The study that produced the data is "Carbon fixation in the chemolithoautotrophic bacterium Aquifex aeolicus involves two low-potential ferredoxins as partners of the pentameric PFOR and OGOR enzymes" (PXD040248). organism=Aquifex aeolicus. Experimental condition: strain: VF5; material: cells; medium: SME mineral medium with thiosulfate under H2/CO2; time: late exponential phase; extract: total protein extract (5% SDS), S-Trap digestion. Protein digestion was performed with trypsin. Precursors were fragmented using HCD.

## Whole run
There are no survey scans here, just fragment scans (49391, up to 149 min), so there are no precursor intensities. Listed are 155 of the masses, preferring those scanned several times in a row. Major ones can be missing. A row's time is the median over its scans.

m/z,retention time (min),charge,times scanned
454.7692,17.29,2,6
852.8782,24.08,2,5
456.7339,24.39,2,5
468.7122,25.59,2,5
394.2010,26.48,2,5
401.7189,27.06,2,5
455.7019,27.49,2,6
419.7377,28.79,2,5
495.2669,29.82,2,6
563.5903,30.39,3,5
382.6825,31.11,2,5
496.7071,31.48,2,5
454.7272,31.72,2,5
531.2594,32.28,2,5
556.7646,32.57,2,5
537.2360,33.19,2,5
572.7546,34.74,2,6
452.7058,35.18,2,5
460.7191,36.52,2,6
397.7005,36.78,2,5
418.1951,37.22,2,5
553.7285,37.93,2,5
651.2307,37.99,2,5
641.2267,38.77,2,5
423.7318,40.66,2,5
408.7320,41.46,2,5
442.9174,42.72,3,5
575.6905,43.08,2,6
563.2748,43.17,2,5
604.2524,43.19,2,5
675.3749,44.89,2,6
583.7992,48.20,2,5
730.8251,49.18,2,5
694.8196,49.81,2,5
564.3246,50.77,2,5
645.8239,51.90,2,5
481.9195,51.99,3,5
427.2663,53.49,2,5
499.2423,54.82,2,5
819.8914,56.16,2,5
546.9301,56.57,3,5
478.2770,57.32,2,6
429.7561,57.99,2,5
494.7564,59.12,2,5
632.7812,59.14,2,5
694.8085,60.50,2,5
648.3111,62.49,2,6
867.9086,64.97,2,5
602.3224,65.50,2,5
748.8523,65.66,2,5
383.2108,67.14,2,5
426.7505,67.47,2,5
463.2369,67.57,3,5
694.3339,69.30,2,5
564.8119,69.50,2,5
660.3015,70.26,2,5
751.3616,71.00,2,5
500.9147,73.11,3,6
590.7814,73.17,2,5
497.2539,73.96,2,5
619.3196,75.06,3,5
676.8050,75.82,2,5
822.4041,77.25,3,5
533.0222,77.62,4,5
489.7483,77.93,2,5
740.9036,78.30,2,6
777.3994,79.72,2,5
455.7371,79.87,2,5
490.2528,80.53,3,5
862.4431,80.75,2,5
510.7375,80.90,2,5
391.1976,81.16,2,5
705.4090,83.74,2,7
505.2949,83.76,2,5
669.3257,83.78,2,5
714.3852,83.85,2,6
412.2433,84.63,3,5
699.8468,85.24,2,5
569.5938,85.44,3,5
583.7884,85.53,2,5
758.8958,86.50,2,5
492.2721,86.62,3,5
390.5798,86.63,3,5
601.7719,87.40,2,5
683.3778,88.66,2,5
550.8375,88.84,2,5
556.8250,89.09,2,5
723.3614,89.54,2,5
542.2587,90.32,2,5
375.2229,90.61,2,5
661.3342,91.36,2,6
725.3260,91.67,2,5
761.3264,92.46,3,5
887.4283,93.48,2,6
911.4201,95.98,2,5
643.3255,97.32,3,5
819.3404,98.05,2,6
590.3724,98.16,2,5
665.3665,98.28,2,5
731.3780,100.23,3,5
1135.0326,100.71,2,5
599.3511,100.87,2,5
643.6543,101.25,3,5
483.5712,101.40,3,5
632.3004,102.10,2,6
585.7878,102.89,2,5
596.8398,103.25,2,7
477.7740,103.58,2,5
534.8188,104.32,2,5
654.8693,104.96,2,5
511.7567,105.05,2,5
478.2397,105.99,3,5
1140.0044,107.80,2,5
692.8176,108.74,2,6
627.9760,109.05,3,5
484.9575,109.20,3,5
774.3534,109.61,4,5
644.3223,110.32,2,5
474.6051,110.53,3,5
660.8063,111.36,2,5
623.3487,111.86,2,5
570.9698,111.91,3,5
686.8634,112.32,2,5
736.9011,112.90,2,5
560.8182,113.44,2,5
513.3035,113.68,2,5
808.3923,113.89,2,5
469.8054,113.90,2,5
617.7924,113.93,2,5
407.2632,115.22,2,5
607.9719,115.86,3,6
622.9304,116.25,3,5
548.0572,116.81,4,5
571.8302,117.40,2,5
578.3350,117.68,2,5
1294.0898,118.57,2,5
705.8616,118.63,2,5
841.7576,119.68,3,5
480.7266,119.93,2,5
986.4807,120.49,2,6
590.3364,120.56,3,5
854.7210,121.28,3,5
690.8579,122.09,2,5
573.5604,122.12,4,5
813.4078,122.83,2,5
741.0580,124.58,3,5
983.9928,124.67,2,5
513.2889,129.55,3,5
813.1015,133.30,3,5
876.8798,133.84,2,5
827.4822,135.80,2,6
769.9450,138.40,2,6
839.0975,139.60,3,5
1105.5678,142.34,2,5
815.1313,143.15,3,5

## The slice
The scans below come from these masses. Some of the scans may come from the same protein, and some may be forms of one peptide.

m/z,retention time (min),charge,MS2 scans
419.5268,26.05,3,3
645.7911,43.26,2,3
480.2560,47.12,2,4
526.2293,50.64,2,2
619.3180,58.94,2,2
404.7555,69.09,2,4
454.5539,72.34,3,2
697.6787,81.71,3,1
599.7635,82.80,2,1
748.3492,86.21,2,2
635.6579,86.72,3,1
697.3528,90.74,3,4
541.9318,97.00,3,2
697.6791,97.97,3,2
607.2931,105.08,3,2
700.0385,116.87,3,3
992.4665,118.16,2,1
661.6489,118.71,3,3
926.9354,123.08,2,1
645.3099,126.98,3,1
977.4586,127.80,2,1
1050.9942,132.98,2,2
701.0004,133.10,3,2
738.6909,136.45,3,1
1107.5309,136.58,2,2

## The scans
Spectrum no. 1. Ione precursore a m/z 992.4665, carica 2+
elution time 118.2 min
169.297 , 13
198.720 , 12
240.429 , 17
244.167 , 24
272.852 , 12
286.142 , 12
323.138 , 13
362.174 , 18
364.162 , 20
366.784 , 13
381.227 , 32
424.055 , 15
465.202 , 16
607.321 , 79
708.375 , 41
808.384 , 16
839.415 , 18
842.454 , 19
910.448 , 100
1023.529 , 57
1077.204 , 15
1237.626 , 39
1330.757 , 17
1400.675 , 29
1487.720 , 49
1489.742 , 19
Fragment assignments:
- y2, 244.17
- y3, 381.23
- y5, 607.32
- y6, 708.38
- y7, 839.42
- y8, 910.45
- y9, 1023.53
- y11, 1237.63
- y12, 1400.68
- y13, 1487.72
- y14(2+), 808.38
- int(PEH), 364.16
- int(SYDV), 465.20
Candidates: {"YGFQSYDVIAMTPEHPK as its M+1 isotope": "near certain"}
From: Acireductone dioxygenase (mtnD, O67785)

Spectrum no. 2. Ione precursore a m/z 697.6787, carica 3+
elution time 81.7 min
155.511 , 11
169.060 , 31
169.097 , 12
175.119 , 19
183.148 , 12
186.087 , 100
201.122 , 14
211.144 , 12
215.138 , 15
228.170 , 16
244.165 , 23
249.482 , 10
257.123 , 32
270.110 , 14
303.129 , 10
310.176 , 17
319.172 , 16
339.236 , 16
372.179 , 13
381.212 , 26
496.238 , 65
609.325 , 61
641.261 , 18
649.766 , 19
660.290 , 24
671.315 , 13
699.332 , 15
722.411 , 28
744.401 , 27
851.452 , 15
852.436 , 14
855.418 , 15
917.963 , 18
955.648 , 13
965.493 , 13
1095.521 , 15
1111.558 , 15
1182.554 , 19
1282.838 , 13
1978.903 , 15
Fragment assignments:
- y2, 310.18
- y3, 381.21
- y4, 496.24
- y5, 609.33
- y6, 722.41
- y7, 851.45
- y9, 1095.52
- y10, 1182.55
- y16(2+), 917.96
- b2, 186.09
- b3, 257.12
- b11, 1111.56
- b2-NH3, 169.06
- int(AP), 169.10
- int(PL-CO), 183.15
- int(PL), 211.14
- int(EEI), 372.18
Candidates: {"ANAPLKENASDEEIIN[+0.9840]AYK": "near certain"}
From: Acireductone dioxygenase (mtnD, O67785)

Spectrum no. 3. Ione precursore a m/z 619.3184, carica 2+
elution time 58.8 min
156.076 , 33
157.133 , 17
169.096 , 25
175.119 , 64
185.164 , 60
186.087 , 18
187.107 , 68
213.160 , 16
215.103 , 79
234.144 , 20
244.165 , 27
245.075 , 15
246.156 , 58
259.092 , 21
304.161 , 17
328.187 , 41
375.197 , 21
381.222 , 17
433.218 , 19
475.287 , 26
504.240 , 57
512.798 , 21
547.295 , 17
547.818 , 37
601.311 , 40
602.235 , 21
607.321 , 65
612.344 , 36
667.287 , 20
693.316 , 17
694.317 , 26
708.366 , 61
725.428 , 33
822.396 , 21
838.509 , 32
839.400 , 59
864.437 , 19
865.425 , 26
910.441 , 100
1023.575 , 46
Fragment assignments:
- y2, 244.17
- y3, 381.22
- y5, 607.32
- y5(2+), 304.16
- y6, 708.37
- y7, 839.40
- y8, 910.44
- b2, 215.10
- b3, 328.19
- y7-NH3, 822.40
- a2, 187.11
Candidates: {"DVIAMTPEHPK": "near certain"}
From: Acireductone dioxygenase (mtnD, O67785)

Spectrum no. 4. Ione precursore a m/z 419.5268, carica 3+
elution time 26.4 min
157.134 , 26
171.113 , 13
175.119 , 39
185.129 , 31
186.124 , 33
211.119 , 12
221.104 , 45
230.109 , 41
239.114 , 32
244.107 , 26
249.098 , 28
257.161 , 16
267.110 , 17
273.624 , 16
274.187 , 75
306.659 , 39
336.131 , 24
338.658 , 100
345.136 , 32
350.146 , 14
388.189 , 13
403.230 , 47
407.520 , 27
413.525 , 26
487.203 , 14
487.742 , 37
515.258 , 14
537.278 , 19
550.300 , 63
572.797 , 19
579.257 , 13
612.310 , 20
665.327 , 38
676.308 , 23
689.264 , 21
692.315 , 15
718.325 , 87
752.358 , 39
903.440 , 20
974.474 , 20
Fragment assignments:
- y1, 175.12
- y2, 274.19
- y3, 403.23
- y4, 550.30
- y5, 665.33
- y6, 752.36
- b2, 267.11
- y2-NH3, 257.16
- b2-H2O, 249.10
- b3-H2O, 350.15
- b4-H2O, 487.20
- b4-H2O(2+), 244.11
- b6-H2O, 689.26
- b6-H2O(2+), 345.14
- a2, 239.11
- precursor-H2O(3+), 413.53
Candidates: {"EHTHSDFEVR": "near certain"}
From: Acireductone dioxygenase (mtnD, O67785)

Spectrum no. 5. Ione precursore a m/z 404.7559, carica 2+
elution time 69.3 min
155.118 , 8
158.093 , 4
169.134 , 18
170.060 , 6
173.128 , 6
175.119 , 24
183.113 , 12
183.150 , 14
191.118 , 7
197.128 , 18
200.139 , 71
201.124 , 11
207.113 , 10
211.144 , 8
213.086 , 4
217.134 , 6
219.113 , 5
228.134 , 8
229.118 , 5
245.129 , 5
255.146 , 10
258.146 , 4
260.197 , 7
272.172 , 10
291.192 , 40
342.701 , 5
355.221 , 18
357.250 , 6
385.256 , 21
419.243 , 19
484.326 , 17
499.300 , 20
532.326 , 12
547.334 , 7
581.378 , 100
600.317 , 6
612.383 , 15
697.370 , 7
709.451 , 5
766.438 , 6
Fragment assignments: no ion series assigned
Candidates: not identified

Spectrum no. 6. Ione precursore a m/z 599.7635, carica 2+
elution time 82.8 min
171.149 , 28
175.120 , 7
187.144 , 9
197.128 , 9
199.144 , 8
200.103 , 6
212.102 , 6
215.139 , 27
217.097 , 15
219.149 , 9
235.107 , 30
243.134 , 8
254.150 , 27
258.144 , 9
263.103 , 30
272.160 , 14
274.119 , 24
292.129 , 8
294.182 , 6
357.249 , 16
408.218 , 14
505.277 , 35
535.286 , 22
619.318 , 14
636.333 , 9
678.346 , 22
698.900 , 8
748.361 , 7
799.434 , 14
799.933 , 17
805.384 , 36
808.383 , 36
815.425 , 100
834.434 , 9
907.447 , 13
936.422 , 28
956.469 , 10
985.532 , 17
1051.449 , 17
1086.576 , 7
Fragment assignments:
- y2, 294.18
- y4, 505.28
- y5, 619.32
- y6, 748.36
- y7, 805.38
- y8, 936.42
- y9, 1051.45
- b2, 263.10
- a2, 235.11
Candidates: {"FDMGENPNFK": "near certain"}
From: Acireductone dioxygenase (mtnD, O67785)

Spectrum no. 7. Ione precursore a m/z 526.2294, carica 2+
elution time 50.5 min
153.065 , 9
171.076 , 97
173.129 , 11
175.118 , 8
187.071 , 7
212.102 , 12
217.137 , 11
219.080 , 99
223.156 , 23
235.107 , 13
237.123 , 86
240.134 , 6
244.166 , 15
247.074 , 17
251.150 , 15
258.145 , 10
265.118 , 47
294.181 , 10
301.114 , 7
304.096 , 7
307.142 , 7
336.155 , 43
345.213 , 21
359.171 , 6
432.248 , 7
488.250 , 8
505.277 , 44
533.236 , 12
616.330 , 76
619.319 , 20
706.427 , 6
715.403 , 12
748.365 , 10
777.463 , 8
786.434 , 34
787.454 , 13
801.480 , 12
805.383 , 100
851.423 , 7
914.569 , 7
Relative to scan 6, this peptide measures about 147.07 Da lighter. The peaks in common include that scan's y2, y4, y5, y6 and y7.
Fragment assignments:
- y2, 294.18
- y4, 505.28
- y5, 619.32
- y6, 748.37
- y7, 805.38
- b2, 247.07
- b3, 304.10
- y4-NH3, 488.25
- a2, 219.08
- int(GEN), 301.11
- int(PNF), 359.17
Candidates: {"DMGENPNFK": "near certain"}
From: Acireductone dioxygenase (mtnD, O67785)

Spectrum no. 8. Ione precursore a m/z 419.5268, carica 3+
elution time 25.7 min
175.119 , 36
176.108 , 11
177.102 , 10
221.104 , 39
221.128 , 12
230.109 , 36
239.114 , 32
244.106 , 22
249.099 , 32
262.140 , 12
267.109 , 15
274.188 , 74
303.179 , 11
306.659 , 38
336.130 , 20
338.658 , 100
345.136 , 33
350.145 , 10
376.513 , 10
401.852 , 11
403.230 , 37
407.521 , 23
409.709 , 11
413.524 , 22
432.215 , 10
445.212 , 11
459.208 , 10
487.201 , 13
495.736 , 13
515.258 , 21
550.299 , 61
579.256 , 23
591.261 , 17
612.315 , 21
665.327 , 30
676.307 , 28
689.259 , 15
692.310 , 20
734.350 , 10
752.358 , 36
The same precursor as scan 4. Shared peaks include scan 4's b2, y1, y2, y3, y4, y5 and y6.
Fragment assignments:
- y1, 175.12
- y2, 274.19
- y3, 403.23
- y4, 550.30
- y5, 665.33
- y6, 752.36
- y7(2+), 445.21
- y8(2+), 495.74
- y9(3+), 376.51
- b2, 267.11
- y6-H2O, 734.35
- b2-H2O, 249.10
- b3-H2O, 350.15
- b4-H2O, 487.20
- b4-H2O(2+), 244.11
- b6-H2O, 689.26
- b6-H2O(2+), 345.14
- a2, 239.11
- precursor-H2O(3+), 413.52
Candidates: {"EHTHSDFEVR": "near certain"}
From: Acireductone dioxygenase (mtnD, O67785)

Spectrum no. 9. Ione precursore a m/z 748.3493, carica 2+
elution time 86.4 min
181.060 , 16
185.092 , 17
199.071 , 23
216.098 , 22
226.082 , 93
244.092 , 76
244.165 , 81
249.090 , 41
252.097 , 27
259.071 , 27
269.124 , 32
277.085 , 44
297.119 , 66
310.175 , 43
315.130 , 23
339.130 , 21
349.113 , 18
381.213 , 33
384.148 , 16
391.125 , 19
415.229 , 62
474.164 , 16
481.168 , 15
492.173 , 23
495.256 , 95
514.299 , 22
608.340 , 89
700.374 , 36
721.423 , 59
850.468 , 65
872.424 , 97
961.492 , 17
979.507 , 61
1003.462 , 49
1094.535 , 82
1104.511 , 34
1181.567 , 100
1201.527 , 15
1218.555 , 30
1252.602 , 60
Fragment assignments:
- y2, 310.18
- y3, 381.21
- y4, 495.26
- y5, 608.34
- y6, 721.42
- y7, 850.47
- y8, 979.51
- y9, 1094.54
- y10, 1181.57
- y11, 1252.60
- b2, 244.09
- b3, 315.13
- y8-H2O, 961.49
- b2-H2O, 226.08
- b3-H2O, 297.12
- b4-H2O, 384.15
- a2, 216.10
Candidates: {"ENASDEEIINAYK": "near certain"}
From: Acireductone dioxygenase (mtnD, O67785)
Apparently also in the isolation window: M[+15.9949]ENTMGDWVGNPK [z=2] - y2 244.17, b2 277.09, b3 391.13, y4 415.23, b4 492.17, y5 514.30, y6 700.37, y8 872.42, y9 1003.46, y10 1104.51, y11 1218.56

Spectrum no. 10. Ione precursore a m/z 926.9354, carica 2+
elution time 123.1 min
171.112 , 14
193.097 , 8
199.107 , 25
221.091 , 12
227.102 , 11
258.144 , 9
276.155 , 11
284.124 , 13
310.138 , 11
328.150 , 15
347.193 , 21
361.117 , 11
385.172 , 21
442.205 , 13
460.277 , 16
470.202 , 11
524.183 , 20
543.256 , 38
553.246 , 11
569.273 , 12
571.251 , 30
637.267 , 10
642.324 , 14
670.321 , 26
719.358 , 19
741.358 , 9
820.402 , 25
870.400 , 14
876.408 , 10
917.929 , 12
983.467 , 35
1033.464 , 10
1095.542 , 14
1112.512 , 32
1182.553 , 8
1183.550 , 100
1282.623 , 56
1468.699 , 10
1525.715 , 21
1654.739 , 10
Fragment assignments:
- y2, 276.16
- y3, 347.19
- y4, 460.28
- y7, 719.36
- y8, 820.40
- y9, 983.47
- y10, 1112.51
- y11, 1183.55
- y12, 1282.62
- y13, 1468.70
- y14, 1525.72
- y16(2+), 876.41
- b2, 199.11
- b3, 328.15
- b4, 385.17
- b5, 571.25
- b6, 670.32
- b7, 741.36
- b8, 870.40
- b9, 1033.46
- y2-H2O, 258.14
- b3-H2O, 310.14
- b5-H2O, 553.25
- a2, 171.11
- a5, 543.26
- a6, 642.32
- precursor-H2O(2+), 917.93
- int(PE), 227.10
- int(PEG), 284.12
- int(PEGW), 470.20
- int(PEGWV), 569.27
Candidates: {"TPEGWVAEYTGSDIAEK": "near certain"}
From: Acireductone dioxygenase (mtnD, O67785)

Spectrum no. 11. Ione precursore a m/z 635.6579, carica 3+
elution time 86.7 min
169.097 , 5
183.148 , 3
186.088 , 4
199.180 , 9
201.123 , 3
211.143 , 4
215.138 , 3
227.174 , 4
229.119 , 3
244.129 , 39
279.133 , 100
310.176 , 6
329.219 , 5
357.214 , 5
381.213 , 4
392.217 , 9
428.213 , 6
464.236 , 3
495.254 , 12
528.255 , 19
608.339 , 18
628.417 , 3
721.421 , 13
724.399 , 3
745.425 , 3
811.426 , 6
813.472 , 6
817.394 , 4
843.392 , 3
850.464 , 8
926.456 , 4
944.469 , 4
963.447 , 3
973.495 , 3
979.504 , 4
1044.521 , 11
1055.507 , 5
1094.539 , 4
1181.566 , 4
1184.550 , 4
Compared with scan 9, this peptide measures about 409.27 Da heavier. The peaks in common include that scan's y3, y4, y5, y6, y7, y8, y9 and y10. Shifted by that mass: that scan's b3 to 724.40 (b7 here).
Fragment assignments:
- y2, 310.18
- y3, 381.21
- y4, 495.25
- y5, 608.34
- y6, 721.42
- y7, 850.46
- y8, 979.50
- y9, 1094.54
- y10, 1181.57
- b2, 169.10
- b7, 724.40
- b8, 811.43
- b9, 926.46
- b10, 1055.51
- b10(2+), 528.26
- b11, 1184.55
Candidates: {"APLKENASDEEIINAYK": "near certain"}
From: Acireductone dioxygenase (mtnD, O67785)

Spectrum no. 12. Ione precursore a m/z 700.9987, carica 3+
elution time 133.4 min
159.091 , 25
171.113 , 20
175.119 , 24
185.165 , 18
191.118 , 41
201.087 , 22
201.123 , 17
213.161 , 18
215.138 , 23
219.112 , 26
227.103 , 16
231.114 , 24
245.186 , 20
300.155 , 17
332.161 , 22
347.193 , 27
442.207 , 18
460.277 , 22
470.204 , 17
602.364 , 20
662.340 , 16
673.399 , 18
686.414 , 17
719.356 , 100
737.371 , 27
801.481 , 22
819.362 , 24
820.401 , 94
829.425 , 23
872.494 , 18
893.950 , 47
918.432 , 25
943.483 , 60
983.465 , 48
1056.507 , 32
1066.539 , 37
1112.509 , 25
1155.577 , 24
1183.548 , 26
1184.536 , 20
Compared with scan 10, the neutral mass is about 248.12 Da heavier. Recurring here: that scan's y3, y4, y7, y8, y9, y10 and y11. Shifted by that mass: that scan's b5 to 819.36 (b7 here), b6 to 918.43 (b8 here).
Fragment assignments:
- y3, 347.19
- y4, 460.28
- y6, 662.34
- y7, 719.36
- y8, 820.40
- y9, 983.47
- y10, 1112.51
- y11, 1183.55
- b7, 819.36
- b8, 918.43
- b2-H2O, 231.11
- b3-H2O, 332.16
- int(VA), 171.11
- int(AE), 201.09
- int(PE), 227.10
- int(TTP), 300.16
- int(PEGW), 470.20
- imm. W, 159.09
Candidates: {"FTTPEGWVAEYTGSDIAEK": "near certain"}
From: Acireductone dioxygenase (mtnD, O67785)

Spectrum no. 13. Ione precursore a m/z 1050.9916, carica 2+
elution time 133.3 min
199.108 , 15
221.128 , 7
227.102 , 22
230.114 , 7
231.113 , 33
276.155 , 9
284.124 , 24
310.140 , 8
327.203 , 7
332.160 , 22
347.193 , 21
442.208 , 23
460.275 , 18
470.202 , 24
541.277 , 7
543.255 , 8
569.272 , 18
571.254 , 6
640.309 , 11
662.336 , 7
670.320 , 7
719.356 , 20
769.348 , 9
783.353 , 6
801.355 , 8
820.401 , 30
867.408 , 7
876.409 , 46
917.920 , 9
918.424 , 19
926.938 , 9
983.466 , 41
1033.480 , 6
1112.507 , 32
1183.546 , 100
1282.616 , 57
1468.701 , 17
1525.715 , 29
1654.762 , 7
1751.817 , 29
The same neutral mass as scan 12, in a different charge state and at about the same time. Shared peaks include scan 12's y3, y4, y6, y7, y8, y9, y10 and y11.
Fragment assignments:
- y2, 276.16
- y3, 347.19
- y4, 460.28
- y6, 662.34
- y7, 719.36
- y8, 820.40
- y9, 983.47
- y10, 1112.51
- y11, 1183.55
- y12, 1282.62
- y13, 1468.70
- y14, 1525.72
- y15, 1654.76
- y16, 1751.82
- y16(2+), 876.41
- y17(2+), 926.94
- y16-H2O(2+), 867.41
- y17-H2O(2+), 917.92
- b2-H2O, 231.11
- b3-H2O, 332.16
- b7-H2O, 801.36
- a2, 221.13
- int(TP), 199.11
- int(PE), 227.10
- int(PEG), 284.12
- int(PEGW), 470.20
- int(PEGWV), 569.27
- int(PEGWVA), 640.31
- y17-H2O(2+) 13C, 918.42
Candidates: {"FTTPEGWVAEYTGSDIAEK": "near certain"}
From: Acireductone dioxygenase (mtnD, O67785)

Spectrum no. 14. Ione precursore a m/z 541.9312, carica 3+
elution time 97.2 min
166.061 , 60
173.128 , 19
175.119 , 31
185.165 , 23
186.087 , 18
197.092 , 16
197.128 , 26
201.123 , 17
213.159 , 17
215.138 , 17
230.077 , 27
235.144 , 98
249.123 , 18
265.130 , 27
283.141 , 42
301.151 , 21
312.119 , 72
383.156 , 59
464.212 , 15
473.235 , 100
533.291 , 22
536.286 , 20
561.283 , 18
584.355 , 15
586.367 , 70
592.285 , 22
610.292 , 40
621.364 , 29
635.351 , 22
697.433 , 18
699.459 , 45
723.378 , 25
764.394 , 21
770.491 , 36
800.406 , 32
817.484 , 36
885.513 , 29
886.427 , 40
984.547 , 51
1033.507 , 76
Fragment assignments:
- y4, 473.24
- y5, 610.29
- y6, 723.38
- y7, 886.43
- y8, 1033.51
- y5-H2O, 592.29
- a2, 235.14
- int(GDG), 230.08
- int(FYLH), 561.28
Candidates: {"VYGDGVFYLHPNDK": "very likely"}
From: Acireductone dioxygenase (mtnD, O67785)

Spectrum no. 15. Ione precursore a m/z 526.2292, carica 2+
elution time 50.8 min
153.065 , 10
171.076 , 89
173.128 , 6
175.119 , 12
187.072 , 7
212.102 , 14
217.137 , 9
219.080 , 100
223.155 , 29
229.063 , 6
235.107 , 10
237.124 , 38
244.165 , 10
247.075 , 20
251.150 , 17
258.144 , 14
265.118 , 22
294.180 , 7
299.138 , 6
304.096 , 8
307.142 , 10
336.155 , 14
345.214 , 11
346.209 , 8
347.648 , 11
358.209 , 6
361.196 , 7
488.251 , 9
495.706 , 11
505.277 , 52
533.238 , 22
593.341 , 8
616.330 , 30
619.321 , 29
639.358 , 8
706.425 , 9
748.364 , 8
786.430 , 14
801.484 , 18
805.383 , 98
The same precursor as scan 7 and at about the same time. The peaks in common include that scan's b2, b3, y2, y4, y5, y6 and y7.
Fragment assignments:
- y2, 294.18
- y4, 505.28
- y5, 619.32
- y6, 748.36
- y7, 805.38
- b2, 247.08
- b3, 304.10
- y4-NH3, 488.25
- b2-H2O, 229.06
- a2, 219.08
- int(GE), 187.07
- int(NP), 212.10
Candidates: {"DMGENPNFK": "near certain"}
From: Acireductone dioxygenase (mtnD, O67785)

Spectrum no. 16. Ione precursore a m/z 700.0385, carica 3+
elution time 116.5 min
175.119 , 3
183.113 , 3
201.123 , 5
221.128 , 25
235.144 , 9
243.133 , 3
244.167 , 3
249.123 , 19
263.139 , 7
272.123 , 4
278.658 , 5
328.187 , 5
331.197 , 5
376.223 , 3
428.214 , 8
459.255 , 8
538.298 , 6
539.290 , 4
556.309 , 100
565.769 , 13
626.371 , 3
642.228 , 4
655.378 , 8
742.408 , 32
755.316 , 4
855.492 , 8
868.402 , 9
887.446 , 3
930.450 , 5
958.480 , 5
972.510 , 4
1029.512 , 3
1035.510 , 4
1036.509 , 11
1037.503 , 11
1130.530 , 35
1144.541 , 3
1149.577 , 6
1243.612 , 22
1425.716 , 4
Fragment assignments:
- y4, 459.26
- y5, 556.31
- y5(2+), 278.66
- y6, 655.38
- y7, 742.41
- y8, 855.49
- b2, 263.14
- b3, 376.22
- b5, 626.37
- b7, 887.45
- b8, 958.48
- b10, 1130.53
- b10(2+), 565.77
- b11, 1243.61
- y4-H2O(2+), 221.13
- y5-H2O, 538.30
- b13-H2O, 1425.72
- a2, 235.14
- int(IS-H2O), 183.11
- int(IS), 201.12
Candidates: {"VYILHC[+57.0215]TAGDLISVPPNTK": "near certain"}
From: Acireductone dioxygenase (mtnD, O67785)

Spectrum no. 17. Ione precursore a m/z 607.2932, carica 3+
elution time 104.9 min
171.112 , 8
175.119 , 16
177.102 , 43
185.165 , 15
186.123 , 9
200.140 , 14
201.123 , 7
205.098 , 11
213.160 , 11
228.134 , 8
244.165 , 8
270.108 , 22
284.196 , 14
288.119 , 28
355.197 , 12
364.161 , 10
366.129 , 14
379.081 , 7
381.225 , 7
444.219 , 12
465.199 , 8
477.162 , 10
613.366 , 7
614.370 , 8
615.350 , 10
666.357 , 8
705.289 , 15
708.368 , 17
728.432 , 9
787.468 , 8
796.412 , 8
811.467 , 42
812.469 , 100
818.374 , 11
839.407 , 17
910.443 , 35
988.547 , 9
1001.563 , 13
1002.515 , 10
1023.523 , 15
Against scan 3, this peptide measures about 582.24 Da heavier. Shared peaks include that scan's y2, y3, y6 and y7. Moved by the same mass: that scan's b3 to 910.44 (b8 here).
Fragment assignments:
- y2, 244.17
- y3, 381.23
- y6, 708.37
- y7, 839.41
- y9, 1023.52
- b2, 205.10
- b8, 910.44
- a2, 177.10
- int(VIA), 284.20
- int(PEH), 364.16
- int(SYD), 366.13
- int(SYDV), 465.20
Candidates: {"GFQSYDVIAMTPEHPK": "very likely"}
From: Acireductone dioxygenase (mtnD, O67785)

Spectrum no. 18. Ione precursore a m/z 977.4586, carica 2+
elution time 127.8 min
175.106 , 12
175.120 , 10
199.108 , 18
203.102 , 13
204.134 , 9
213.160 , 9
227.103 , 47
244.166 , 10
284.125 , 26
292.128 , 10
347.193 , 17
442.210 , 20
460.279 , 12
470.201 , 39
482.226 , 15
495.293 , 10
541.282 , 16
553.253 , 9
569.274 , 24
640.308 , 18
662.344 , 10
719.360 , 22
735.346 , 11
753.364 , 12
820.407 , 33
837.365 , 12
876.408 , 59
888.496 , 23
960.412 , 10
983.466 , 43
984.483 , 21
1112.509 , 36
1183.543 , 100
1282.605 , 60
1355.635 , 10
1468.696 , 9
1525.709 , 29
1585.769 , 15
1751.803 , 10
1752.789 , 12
Against scan 10, the neutral mass is about 101.05 Da heavier. Recurring here: that scan's y8, y9, y10, y11, y12, y13, y14 and y16(2+).
Fragment assignments:
- y3, 347.19
- y4, 460.28
- y6, 662.34
- y7, 719.36
- y8, 820.41
- y9, 983.47
- y10, 1112.51
- y11, 1183.54
- y12, 1282.61
- y13, 1468.70
- y14, 1525.71
- y16, 1751.80
- y16(2+), 876.41
- b2, 203.10
- b7-H2O, 753.36
- a2, 175.11
- int(TP), 199.11
- int(PE), 227.10
- int(PEG), 284.13
- int(PEGW), 470.20
- int(PEGWV), 569.27
- int(PEGWVA), 640.31
Candidates: {"TTPEGWVAEYTGSDIAEK": "near certain"}
From: Acireductone dioxygenase (mtnD, O67785)

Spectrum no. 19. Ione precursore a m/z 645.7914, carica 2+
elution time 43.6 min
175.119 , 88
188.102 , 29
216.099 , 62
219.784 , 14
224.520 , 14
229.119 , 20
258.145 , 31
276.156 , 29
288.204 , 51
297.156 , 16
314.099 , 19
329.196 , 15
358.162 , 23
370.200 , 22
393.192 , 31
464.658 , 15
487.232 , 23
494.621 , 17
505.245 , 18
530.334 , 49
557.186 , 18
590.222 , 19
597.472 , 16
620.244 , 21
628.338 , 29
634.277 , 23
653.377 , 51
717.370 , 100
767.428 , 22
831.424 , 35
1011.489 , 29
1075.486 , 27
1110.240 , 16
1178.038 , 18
Fragment assignments: no ion series assigned
Candidates: not identified

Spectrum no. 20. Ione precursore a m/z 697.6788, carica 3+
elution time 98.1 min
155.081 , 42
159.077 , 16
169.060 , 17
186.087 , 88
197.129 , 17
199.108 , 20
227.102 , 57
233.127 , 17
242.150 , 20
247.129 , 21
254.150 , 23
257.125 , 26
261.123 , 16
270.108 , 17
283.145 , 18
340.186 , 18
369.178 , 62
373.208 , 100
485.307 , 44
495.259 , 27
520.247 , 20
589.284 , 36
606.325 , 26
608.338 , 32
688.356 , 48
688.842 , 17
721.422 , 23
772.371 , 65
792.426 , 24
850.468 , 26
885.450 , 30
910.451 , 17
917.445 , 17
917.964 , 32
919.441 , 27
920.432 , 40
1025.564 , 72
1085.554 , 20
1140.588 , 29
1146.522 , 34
The same precursor as scan 2, but 16 min later. A modification may sit on another residue here, which would move the fragments between the two sites. Shared peaks include that scan's b2, b3 and y16(2+).
Fragment assignments:
- y4, 495.26
- y5, 608.34
- y6, 721.42
- y7, 850.47
- y16(2+), 917.96
- b2, 186.09
- b3, 257.13
- b9, 910.45
- b2-NH3, 169.06
Candidates: {"ANAPLKEN[+0.9840]ASDEEIINAYK": "likely"}
From: Acireductone dioxygenase (mtnD, O67785), if the peptide is right

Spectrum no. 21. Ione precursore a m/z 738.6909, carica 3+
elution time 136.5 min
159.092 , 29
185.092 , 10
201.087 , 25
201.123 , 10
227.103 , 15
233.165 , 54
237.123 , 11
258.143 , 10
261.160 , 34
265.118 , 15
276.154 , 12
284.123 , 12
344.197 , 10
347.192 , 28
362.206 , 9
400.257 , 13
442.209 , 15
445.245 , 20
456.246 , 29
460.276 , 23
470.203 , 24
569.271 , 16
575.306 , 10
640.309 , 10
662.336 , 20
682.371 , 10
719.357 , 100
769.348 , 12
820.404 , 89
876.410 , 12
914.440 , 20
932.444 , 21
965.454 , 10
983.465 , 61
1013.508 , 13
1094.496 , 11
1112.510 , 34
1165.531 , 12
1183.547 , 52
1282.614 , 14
Relative to scan 12, the neutral mass is about 113.08 Da heavier. The peaks in common include scan 12's y3, y4, y6, y7, y8, y9, y10 and y11. Shifted by that mass: scan 12's b7 to 932.44 (b8 here).
Fragment assignments:
- y2, 276.15
- y3, 347.19
- y4, 460.28
- y5, 575.31
- y6, 662.34
- y7, 719.36
- y8, 820.40
- y9, 983.47
- y10, 1112.51
- y11, 1183.55
- y12, 1282.61
- y16(2+), 876.41
- b2, 261.16
- b3, 362.21
- b8, 932.44
- y2-H2O, 258.14
- y9-H2O, 965.45
- y10-H2O, 1094.50
- y11-H2O, 1165.53
- b3-H2O, 344.20
- b4-H2O, 445.25
- b8-H2O, 914.44
- b9-H2O, 1013.51
- a2, 233.17
- int(AE), 201.09
- int(PE), 227.10
- int(YT-CO), 237.12
- int(YT), 265.12
- int(PEG), 284.12
- int(PEGW), 470.20
- int(PEGWV), 569.27
- int(PEGWVA), 640.31
- imm. W, 159.09
Candidates: {"LFTTPEGWVAEYTGSDIAEK": "near certain"}
From: Acireductone dioxygenase (mtnD, O67785)

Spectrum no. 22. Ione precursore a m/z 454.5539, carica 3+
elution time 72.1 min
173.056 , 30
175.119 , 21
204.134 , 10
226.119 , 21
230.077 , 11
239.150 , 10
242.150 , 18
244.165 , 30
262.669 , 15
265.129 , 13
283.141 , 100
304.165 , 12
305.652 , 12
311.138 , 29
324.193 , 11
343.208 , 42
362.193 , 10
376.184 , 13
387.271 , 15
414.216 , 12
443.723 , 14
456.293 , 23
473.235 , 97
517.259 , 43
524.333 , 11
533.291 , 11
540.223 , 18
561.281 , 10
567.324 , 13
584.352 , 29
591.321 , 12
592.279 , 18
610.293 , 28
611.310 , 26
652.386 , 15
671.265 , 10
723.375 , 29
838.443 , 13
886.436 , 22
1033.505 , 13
Relative to scan 14, this peptide measures about 262.13 Da lighter. Recurring here: that scan's y4, y5, y6, y7 and y8.
Fragment assignments:
- y3, 376.18
- y4, 473.24
- y5, 610.29
- y5(2+), 305.65
- y6, 723.38
- y6(2+), 362.19
- y7, 886.44
- y7(2+), 443.72
- y8, 1033.51
- y8(2+), 517.26
- b2, 173.06
- b3, 230.08
- y5-H2O, 592.28
- b4-H2O, 311.14
- int(GVF), 304.17
- int(YLH), 414.22
- int(FYLH), 561.28
Candidates: {"GDGVFYLHPNDK": "near certain"}
From: Acireductone dioxygenase (mtnD, O67785)

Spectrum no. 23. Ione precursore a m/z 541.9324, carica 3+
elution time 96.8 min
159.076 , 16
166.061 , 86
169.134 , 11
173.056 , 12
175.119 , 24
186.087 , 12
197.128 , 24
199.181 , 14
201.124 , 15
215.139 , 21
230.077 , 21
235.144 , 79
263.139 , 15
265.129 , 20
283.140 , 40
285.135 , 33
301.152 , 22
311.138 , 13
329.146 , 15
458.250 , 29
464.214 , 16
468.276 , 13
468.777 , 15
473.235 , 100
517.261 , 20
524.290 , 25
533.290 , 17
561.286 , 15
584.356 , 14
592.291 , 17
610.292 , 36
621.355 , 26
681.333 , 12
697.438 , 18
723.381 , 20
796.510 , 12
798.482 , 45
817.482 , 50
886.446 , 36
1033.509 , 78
Same precursor as scan 14 and at about the same time. Recurring here: that scan's y4, y5, y6, y7 and y8.
Fragment assignments:
- y4, 473.24
- y5, 610.29
- y6, 723.38
- y7, 886.45
- y8, 1033.51
- y8(2+), 517.26
- y12(2+), 681.33
- b2, 263.14
- y5-H2O, 592.29
- a2, 235.14
- int(GDG), 230.08
- int(GDGV), 329.15
- int(FYLH), 561.29
Candidates: {"VYGDGVFYLHPNDK": "very likely"}
From: Acireductone dioxygenase (mtnD, O67785)

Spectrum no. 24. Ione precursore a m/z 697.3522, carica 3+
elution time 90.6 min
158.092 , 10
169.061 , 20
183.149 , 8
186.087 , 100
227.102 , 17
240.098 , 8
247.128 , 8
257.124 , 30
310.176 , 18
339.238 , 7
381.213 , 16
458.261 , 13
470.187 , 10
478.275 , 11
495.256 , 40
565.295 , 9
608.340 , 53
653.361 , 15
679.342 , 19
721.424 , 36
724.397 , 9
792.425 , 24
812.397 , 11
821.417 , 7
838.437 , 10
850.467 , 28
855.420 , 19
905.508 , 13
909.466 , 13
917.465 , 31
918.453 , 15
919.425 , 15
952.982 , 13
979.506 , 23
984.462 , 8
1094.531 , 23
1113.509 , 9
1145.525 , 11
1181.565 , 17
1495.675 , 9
Compared with scan 2, the neutral mass is about 0.98 Da lighter. Shared peaks include that scan's b2, b3, y2 and y3. Shifted by that mass: that scan's y4 to 495.26, y5 to 608.34, y6 to 721.42, y7 to 850.47, y9 to 1094.53.
Fragment assignments:
- y2, 310.18
- y3, 381.21
- y4, 495.26
- y5, 608.34
- y6, 721.42
- y7, 850.47
- y8, 979.51
- y9, 1094.53
- y10, 1181.57
- y14(2+), 812.40
- y16(2+), 917.47
- y17(2+), 952.98
- b2, 186.09
- b3, 257.12
- b7, 724.40
- b8, 838.44
- b16(2+), 855.42
- b2-NH3, 169.06
- b3-NH3, 240.10
- b8-NH3, 821.42
- a2, 158.09
- int(PLK), 339.24
- int(PLKENA), 653.36
Candidates: {"ANAPLKENASDEEIINAYK": "near certain"}
From: Acireductone dioxygenase (mtnD, O67785)

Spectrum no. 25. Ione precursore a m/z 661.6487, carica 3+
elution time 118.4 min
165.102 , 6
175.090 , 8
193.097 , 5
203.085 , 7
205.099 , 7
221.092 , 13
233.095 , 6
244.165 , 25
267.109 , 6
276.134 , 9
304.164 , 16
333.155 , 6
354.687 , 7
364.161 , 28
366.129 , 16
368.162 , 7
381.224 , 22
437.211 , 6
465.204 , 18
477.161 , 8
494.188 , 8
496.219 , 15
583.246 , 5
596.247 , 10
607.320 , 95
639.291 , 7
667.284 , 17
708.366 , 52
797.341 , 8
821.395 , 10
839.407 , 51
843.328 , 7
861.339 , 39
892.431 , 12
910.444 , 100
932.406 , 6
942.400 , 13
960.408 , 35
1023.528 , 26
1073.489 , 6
Compared with scan 17, this peptide measures about 163.07 Da heavier. The peaks in common include scan 17's y2, y3, y6, y7 and y9. Moved by the same mass: that scan's b2 to 368.16 (b3 here), b8 to 1073.49 (b9 here).
Fragment assignments:
- y2, 244.17
- y3, 381.22
- y5, 607.32
- y5(2+), 304.16
- y6, 708.37
- y6(2+), 354.69
- y7, 839.41
- y8, 910.44
- y9, 1023.53
- b2, 221.09
- b3, 368.16
- b4, 496.22
- b5, 583.25
- b7, 861.34
- b8, 960.41
- b9, 1073.49
- y7-H2O, 821.40
- y8-H2O, 892.43
- b7-H2O, 843.33
- b8-H2O, 942.40
- a2, 193.10
- int(AM-CO), 175.09
- int(AM), 203.09
- int(GF), 205.10
- int(MT), 233.10
- int(EH), 267.11
- int(FQ), 276.13
- int(GFQ), 333.16
- int(PEH), 364.16
- int(SYD), 366.13
- int(QSYD), 494.19
Candidates: {"YGFQSYDVIAMTPEHPK": "near certain"}
From: Acireductone dioxygenase (mtnD, O67785)

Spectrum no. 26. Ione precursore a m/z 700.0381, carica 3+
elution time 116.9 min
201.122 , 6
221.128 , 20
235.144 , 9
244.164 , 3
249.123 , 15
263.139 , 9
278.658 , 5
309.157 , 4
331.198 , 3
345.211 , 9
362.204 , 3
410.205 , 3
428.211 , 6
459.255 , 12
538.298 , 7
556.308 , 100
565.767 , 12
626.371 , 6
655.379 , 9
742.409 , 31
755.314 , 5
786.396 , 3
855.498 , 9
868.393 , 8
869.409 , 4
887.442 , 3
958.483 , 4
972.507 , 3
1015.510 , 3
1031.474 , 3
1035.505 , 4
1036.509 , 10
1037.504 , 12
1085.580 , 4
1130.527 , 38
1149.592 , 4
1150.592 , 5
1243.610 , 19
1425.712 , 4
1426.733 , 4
The same precursor as scan 16 and at about the same time. Shared peaks include that scan's b10(2+), b11, y4, y5, y5(2+), y6, y7 and y8.
Fragment assignments:
- y3, 362.20
- y4, 459.26
- y5, 556.31
- y5(2+), 278.66
- y6, 655.38
- y7, 742.41
- y8, 855.50
- b2, 263.14
- b5, 626.37
- b6, 786.40
- b7, 887.44
- b8, 958.48
- b9, 1015.51
- b10, 1130.53
- b10(2+), 565.77
- b11, 1243.61
- y4-H2O(2+), 221.13
- y5-H2O, 538.30
- b13-H2O, 1425.71
- a2, 235.14
- int(IS), 201.12
- int(PPN), 309.16
- int(PPNT), 410.21
Candidates: {"VYILHC[+57.0215]TAGDLISVPPNTK": "near certain"}
From: Acireductone dioxygenase (mtnD, O67785)

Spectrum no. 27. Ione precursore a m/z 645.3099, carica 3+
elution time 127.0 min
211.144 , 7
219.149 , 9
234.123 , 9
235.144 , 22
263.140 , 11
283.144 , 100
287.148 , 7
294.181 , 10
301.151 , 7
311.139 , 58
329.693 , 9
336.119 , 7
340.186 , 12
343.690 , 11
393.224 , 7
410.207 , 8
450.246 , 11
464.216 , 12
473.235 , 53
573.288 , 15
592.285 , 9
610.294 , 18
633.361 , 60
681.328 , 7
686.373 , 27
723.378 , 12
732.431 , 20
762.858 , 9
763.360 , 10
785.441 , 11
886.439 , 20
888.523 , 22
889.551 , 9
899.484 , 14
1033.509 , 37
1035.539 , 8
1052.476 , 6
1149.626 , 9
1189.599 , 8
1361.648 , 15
Against scan 23, this peptide measures about 310.13 Da heavier. The peaks in common include that scan's y4, y5, y6, y7, y8 and y12(2+).
Fragment assignments:
- y4, 473.24
- y5, 610.29
- y6, 723.38
- y7, 886.44
- y8, 1033.51
- y10, 1189.60
- y12, 1361.65
- y12(2+), 681.33
- y13(2+), 762.86
- b2, 311.14
- b3, 410.21
- y5-H2O, 592.29
- a2, 283.14
- int(VY-CO), 235.14
- int(VY), 263.14
- int(YGD), 336.12
- y13(2+) 13C, 763.36
Candidates: {"YFVYGDGVFYLHPNDK": "near certain"}
From: Acireductone dioxygenase (mtnD, O67785)
Apparently also in the isolation window: IHHANLVNFGVVPLEFK [z=3] - y2 294.18, b5 573.29, y5 633.36, b6 686.37, y6 732.43, b7 785.44, y8 888.52, b8 899.48, y10 1149.63

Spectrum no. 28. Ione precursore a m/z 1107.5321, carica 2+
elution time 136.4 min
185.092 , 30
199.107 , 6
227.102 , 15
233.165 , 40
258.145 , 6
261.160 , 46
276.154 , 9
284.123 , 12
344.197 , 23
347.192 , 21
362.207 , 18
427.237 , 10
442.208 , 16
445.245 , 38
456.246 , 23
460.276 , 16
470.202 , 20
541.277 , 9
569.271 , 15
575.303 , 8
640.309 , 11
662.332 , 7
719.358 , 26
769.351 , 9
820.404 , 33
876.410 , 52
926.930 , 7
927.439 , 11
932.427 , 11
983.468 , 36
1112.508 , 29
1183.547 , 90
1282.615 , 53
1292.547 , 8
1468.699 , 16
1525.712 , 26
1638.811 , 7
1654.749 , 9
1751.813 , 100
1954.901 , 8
Same neutral mass as scan 21, at another charge and at about the same time. The peaks in common include that scan's y6, y7, y8, y9, y10, y11, y12 and y16(2+).
Fragment assignments:
- y2, 276.15
- y3, 347.19
- y4, 460.28
- y5, 575.30
- y6, 662.33
- y7, 719.36
- y8, 820.40
- y9, 983.47
- y10, 1112.51
- y11, 1183.55
- y12, 1282.62
- y13, 1468.70
- y14, 1525.71
- y15, 1654.75
- y16, 1751.81
- y16(2+), 876.41
- y17(2+), 926.93
- b2, 261.16
- b3, 362.21
- y2-H2O, 258.15
- b3-H2O, 344.20
- b4-H2O, 445.25
- a2, 233.17
- int(TP), 199.11
- int(PE), 227.10
- int(PEG), 284.12
- int(PEGW), 470.20
- int(PEGWV), 569.27
- int(PEGWVA), 640.31
- y17(2+) 13C, 927.44
Candidates: {"LFTTPEGWVAEYTGSDIAEK": "near certain"}
From: Acireductone dioxygenase (mtnD, O67785)

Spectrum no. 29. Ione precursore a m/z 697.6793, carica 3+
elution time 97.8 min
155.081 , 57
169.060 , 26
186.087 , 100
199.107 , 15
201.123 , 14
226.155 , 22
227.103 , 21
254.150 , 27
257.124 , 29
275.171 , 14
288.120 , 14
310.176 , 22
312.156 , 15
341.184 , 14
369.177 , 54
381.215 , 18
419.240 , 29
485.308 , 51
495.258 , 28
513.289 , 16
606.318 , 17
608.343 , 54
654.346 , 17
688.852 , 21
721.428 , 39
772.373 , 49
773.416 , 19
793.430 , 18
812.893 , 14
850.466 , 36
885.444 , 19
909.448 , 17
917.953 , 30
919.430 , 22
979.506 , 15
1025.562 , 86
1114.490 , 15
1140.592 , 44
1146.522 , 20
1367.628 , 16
The same precursor as scan 2, but 16 min later. A modification may sit on another residue here, which would move the fragments between the two sites. Shared peaks include that scan's b2, b3, y2, y3 and y16(2+).
Fragment assignments:
- y2, 310.18
- y3, 381.22
- y4, 495.26
- y5, 608.34
- y6, 721.43
- y7, 850.47
- y8, 979.51
- y12, 1367.63
- y14(2+), 812.89
- y16(2+), 917.95
- b2, 186.09
- b3, 257.12
- y16-NH3(2+), 909.45
- b2-NH3, 169.06
- int(PLKEN[+0.9840]A), 654.35
Candidates: {"ANAPLKEN[+0.9840]ASDEEIINAYK": "very likely"}
From: Acireductone dioxygenase (mtnD, O67785)

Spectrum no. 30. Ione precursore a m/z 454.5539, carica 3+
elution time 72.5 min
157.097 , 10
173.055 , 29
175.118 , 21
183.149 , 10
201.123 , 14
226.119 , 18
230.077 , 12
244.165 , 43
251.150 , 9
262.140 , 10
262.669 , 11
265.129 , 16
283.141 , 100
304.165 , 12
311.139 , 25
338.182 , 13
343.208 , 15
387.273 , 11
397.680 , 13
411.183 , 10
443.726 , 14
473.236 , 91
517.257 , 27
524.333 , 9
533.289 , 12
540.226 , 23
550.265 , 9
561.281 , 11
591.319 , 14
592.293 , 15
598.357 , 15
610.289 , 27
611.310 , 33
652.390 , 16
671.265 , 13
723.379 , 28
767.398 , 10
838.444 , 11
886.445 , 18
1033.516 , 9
The same precursor as scan 22 and at about the same time. Recurring here: that scan's b3, y4, y5, y6, y7, y7(2+), y8 and y8(2+).
Fragment assignments:
- y2, 262.14
- y4, 473.24
- y5, 610.29
- y6, 723.38
- y7, 886.45
- y7(2+), 443.73
- y8, 1033.52
- y8(2+), 517.26
- b2, 173.06
- b3, 230.08
- y5-H2O, 592.29
- b4-H2O, 311.14
- int(GVF), 304.17
- int(FYLH), 561.28
Candidates: {"GDGVFYLHPNDK": "near certain"}
From: Acireductone dioxygenase (mtnD, O67785)

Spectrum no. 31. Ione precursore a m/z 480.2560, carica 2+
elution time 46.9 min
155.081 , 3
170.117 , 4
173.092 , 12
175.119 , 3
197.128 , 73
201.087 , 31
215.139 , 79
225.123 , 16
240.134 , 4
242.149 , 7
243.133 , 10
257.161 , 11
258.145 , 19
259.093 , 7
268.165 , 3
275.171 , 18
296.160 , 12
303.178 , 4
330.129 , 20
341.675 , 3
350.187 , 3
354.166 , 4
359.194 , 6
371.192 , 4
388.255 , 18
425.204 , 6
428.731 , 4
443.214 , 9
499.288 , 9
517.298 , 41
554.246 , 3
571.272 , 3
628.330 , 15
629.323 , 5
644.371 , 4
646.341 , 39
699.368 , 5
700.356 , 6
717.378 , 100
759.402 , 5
Fragment assignments:
- y2, 275.17
- y3, 388.26
- y4, 517.30
- y5, 646.34
- y6, 717.38
- y6(2+), 359.19
- b2, 243.13
- b4, 443.21
- y2-H2O, 257.16
- y2-NH3, 258.15
- y4-H2O, 499.29
- y5-H2O, 628.33
- y6-H2O, 699.37
- y6-NH3, 700.36
- y6-H2O(2+), 350.19
- b2-H2O, 225.12
- b3-H2O, 296.16
- b4-H2O, 425.20
- b5-H2O, 554.25
- a2, 215.14
- int(AE-CO), 173.09
- int(AE), 201.09
- int(LQ), 242.15
- int(EE), 259.09
- int(AEE), 330.13
- int(ELQ), 371.19
Candidates: {"EIAEELQK": "near certain"}
From: Acireductone dioxygenase (mtnD, O67785)

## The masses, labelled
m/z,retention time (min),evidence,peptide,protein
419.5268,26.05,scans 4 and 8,EHTHSDFEVR,mtnD
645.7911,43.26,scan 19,no label,-
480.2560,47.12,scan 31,EIAEELQK,mtnD
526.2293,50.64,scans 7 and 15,DMGENPNFK,mtnD
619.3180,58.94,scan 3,DVIAMTPEHPK,mtnD
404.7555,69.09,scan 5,no label,-
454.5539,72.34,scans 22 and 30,GDGVFYLHPNDK,mtnD
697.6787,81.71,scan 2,ANAPLKENASDEEIIN[+0.9840]AYK,mtnD
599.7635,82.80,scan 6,FDMGENPNFK,mtnD
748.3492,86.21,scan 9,ENASDEEIINAYK,mtnD
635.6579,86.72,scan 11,APLKENASDEEIINAYK,mtnD
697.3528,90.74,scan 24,ANAPLKENASDEEIINAYK,mtnD
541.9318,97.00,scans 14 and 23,VYGDGVFYLHPNDK,mtnD
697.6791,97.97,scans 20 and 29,ANAPLKEN[+0.9840]ASDEEIINAYK,mtnD
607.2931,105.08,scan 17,GFQSYDVIAMTPEHPK,mtnD
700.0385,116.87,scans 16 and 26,VYILHC[+57.0215]TAGDLISVPPNTK,mtnD
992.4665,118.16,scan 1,YGFQSYDVIAMTPEHPK as its M+1 isotope,mtnD
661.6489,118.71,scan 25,YGFQSYDVIAMTPEHPK,mtnD
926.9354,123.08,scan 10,TPEGWVAEYTGSDIAEK,mtnD
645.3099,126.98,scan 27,YFVYGDGVFYLHPNDK,mtnD
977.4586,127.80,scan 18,TTPEGWVAEYTGSDIAEK,mtnD
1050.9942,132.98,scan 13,FTTPEGWVAEYTGSDIAEK,mtnD
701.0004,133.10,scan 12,FTTPEGWVAEYTGSDIAEK,mtnD
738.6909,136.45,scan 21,LFTTPEGWVAEYTGSDIAEK,mtnD
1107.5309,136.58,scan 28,LFTTPEGWVAEYTGSDIAEK,mtnD

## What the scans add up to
- Scans 1, 2, 3, 4, 6, 7, 8, 9, 10, 11, 12, 13, 14, 15, 16, 17, 18, 21, 22, 23, 24, 25, 26, 27, 28, 29, 30 and 31: 18 peptides of Acireductone dioxygenase (mtnD, O67785). These scans cover residues 22-29, 39-57, 67-83, 94-138, 141-150 and 154-173 of its 183 residues. Scan 20 may belong here too.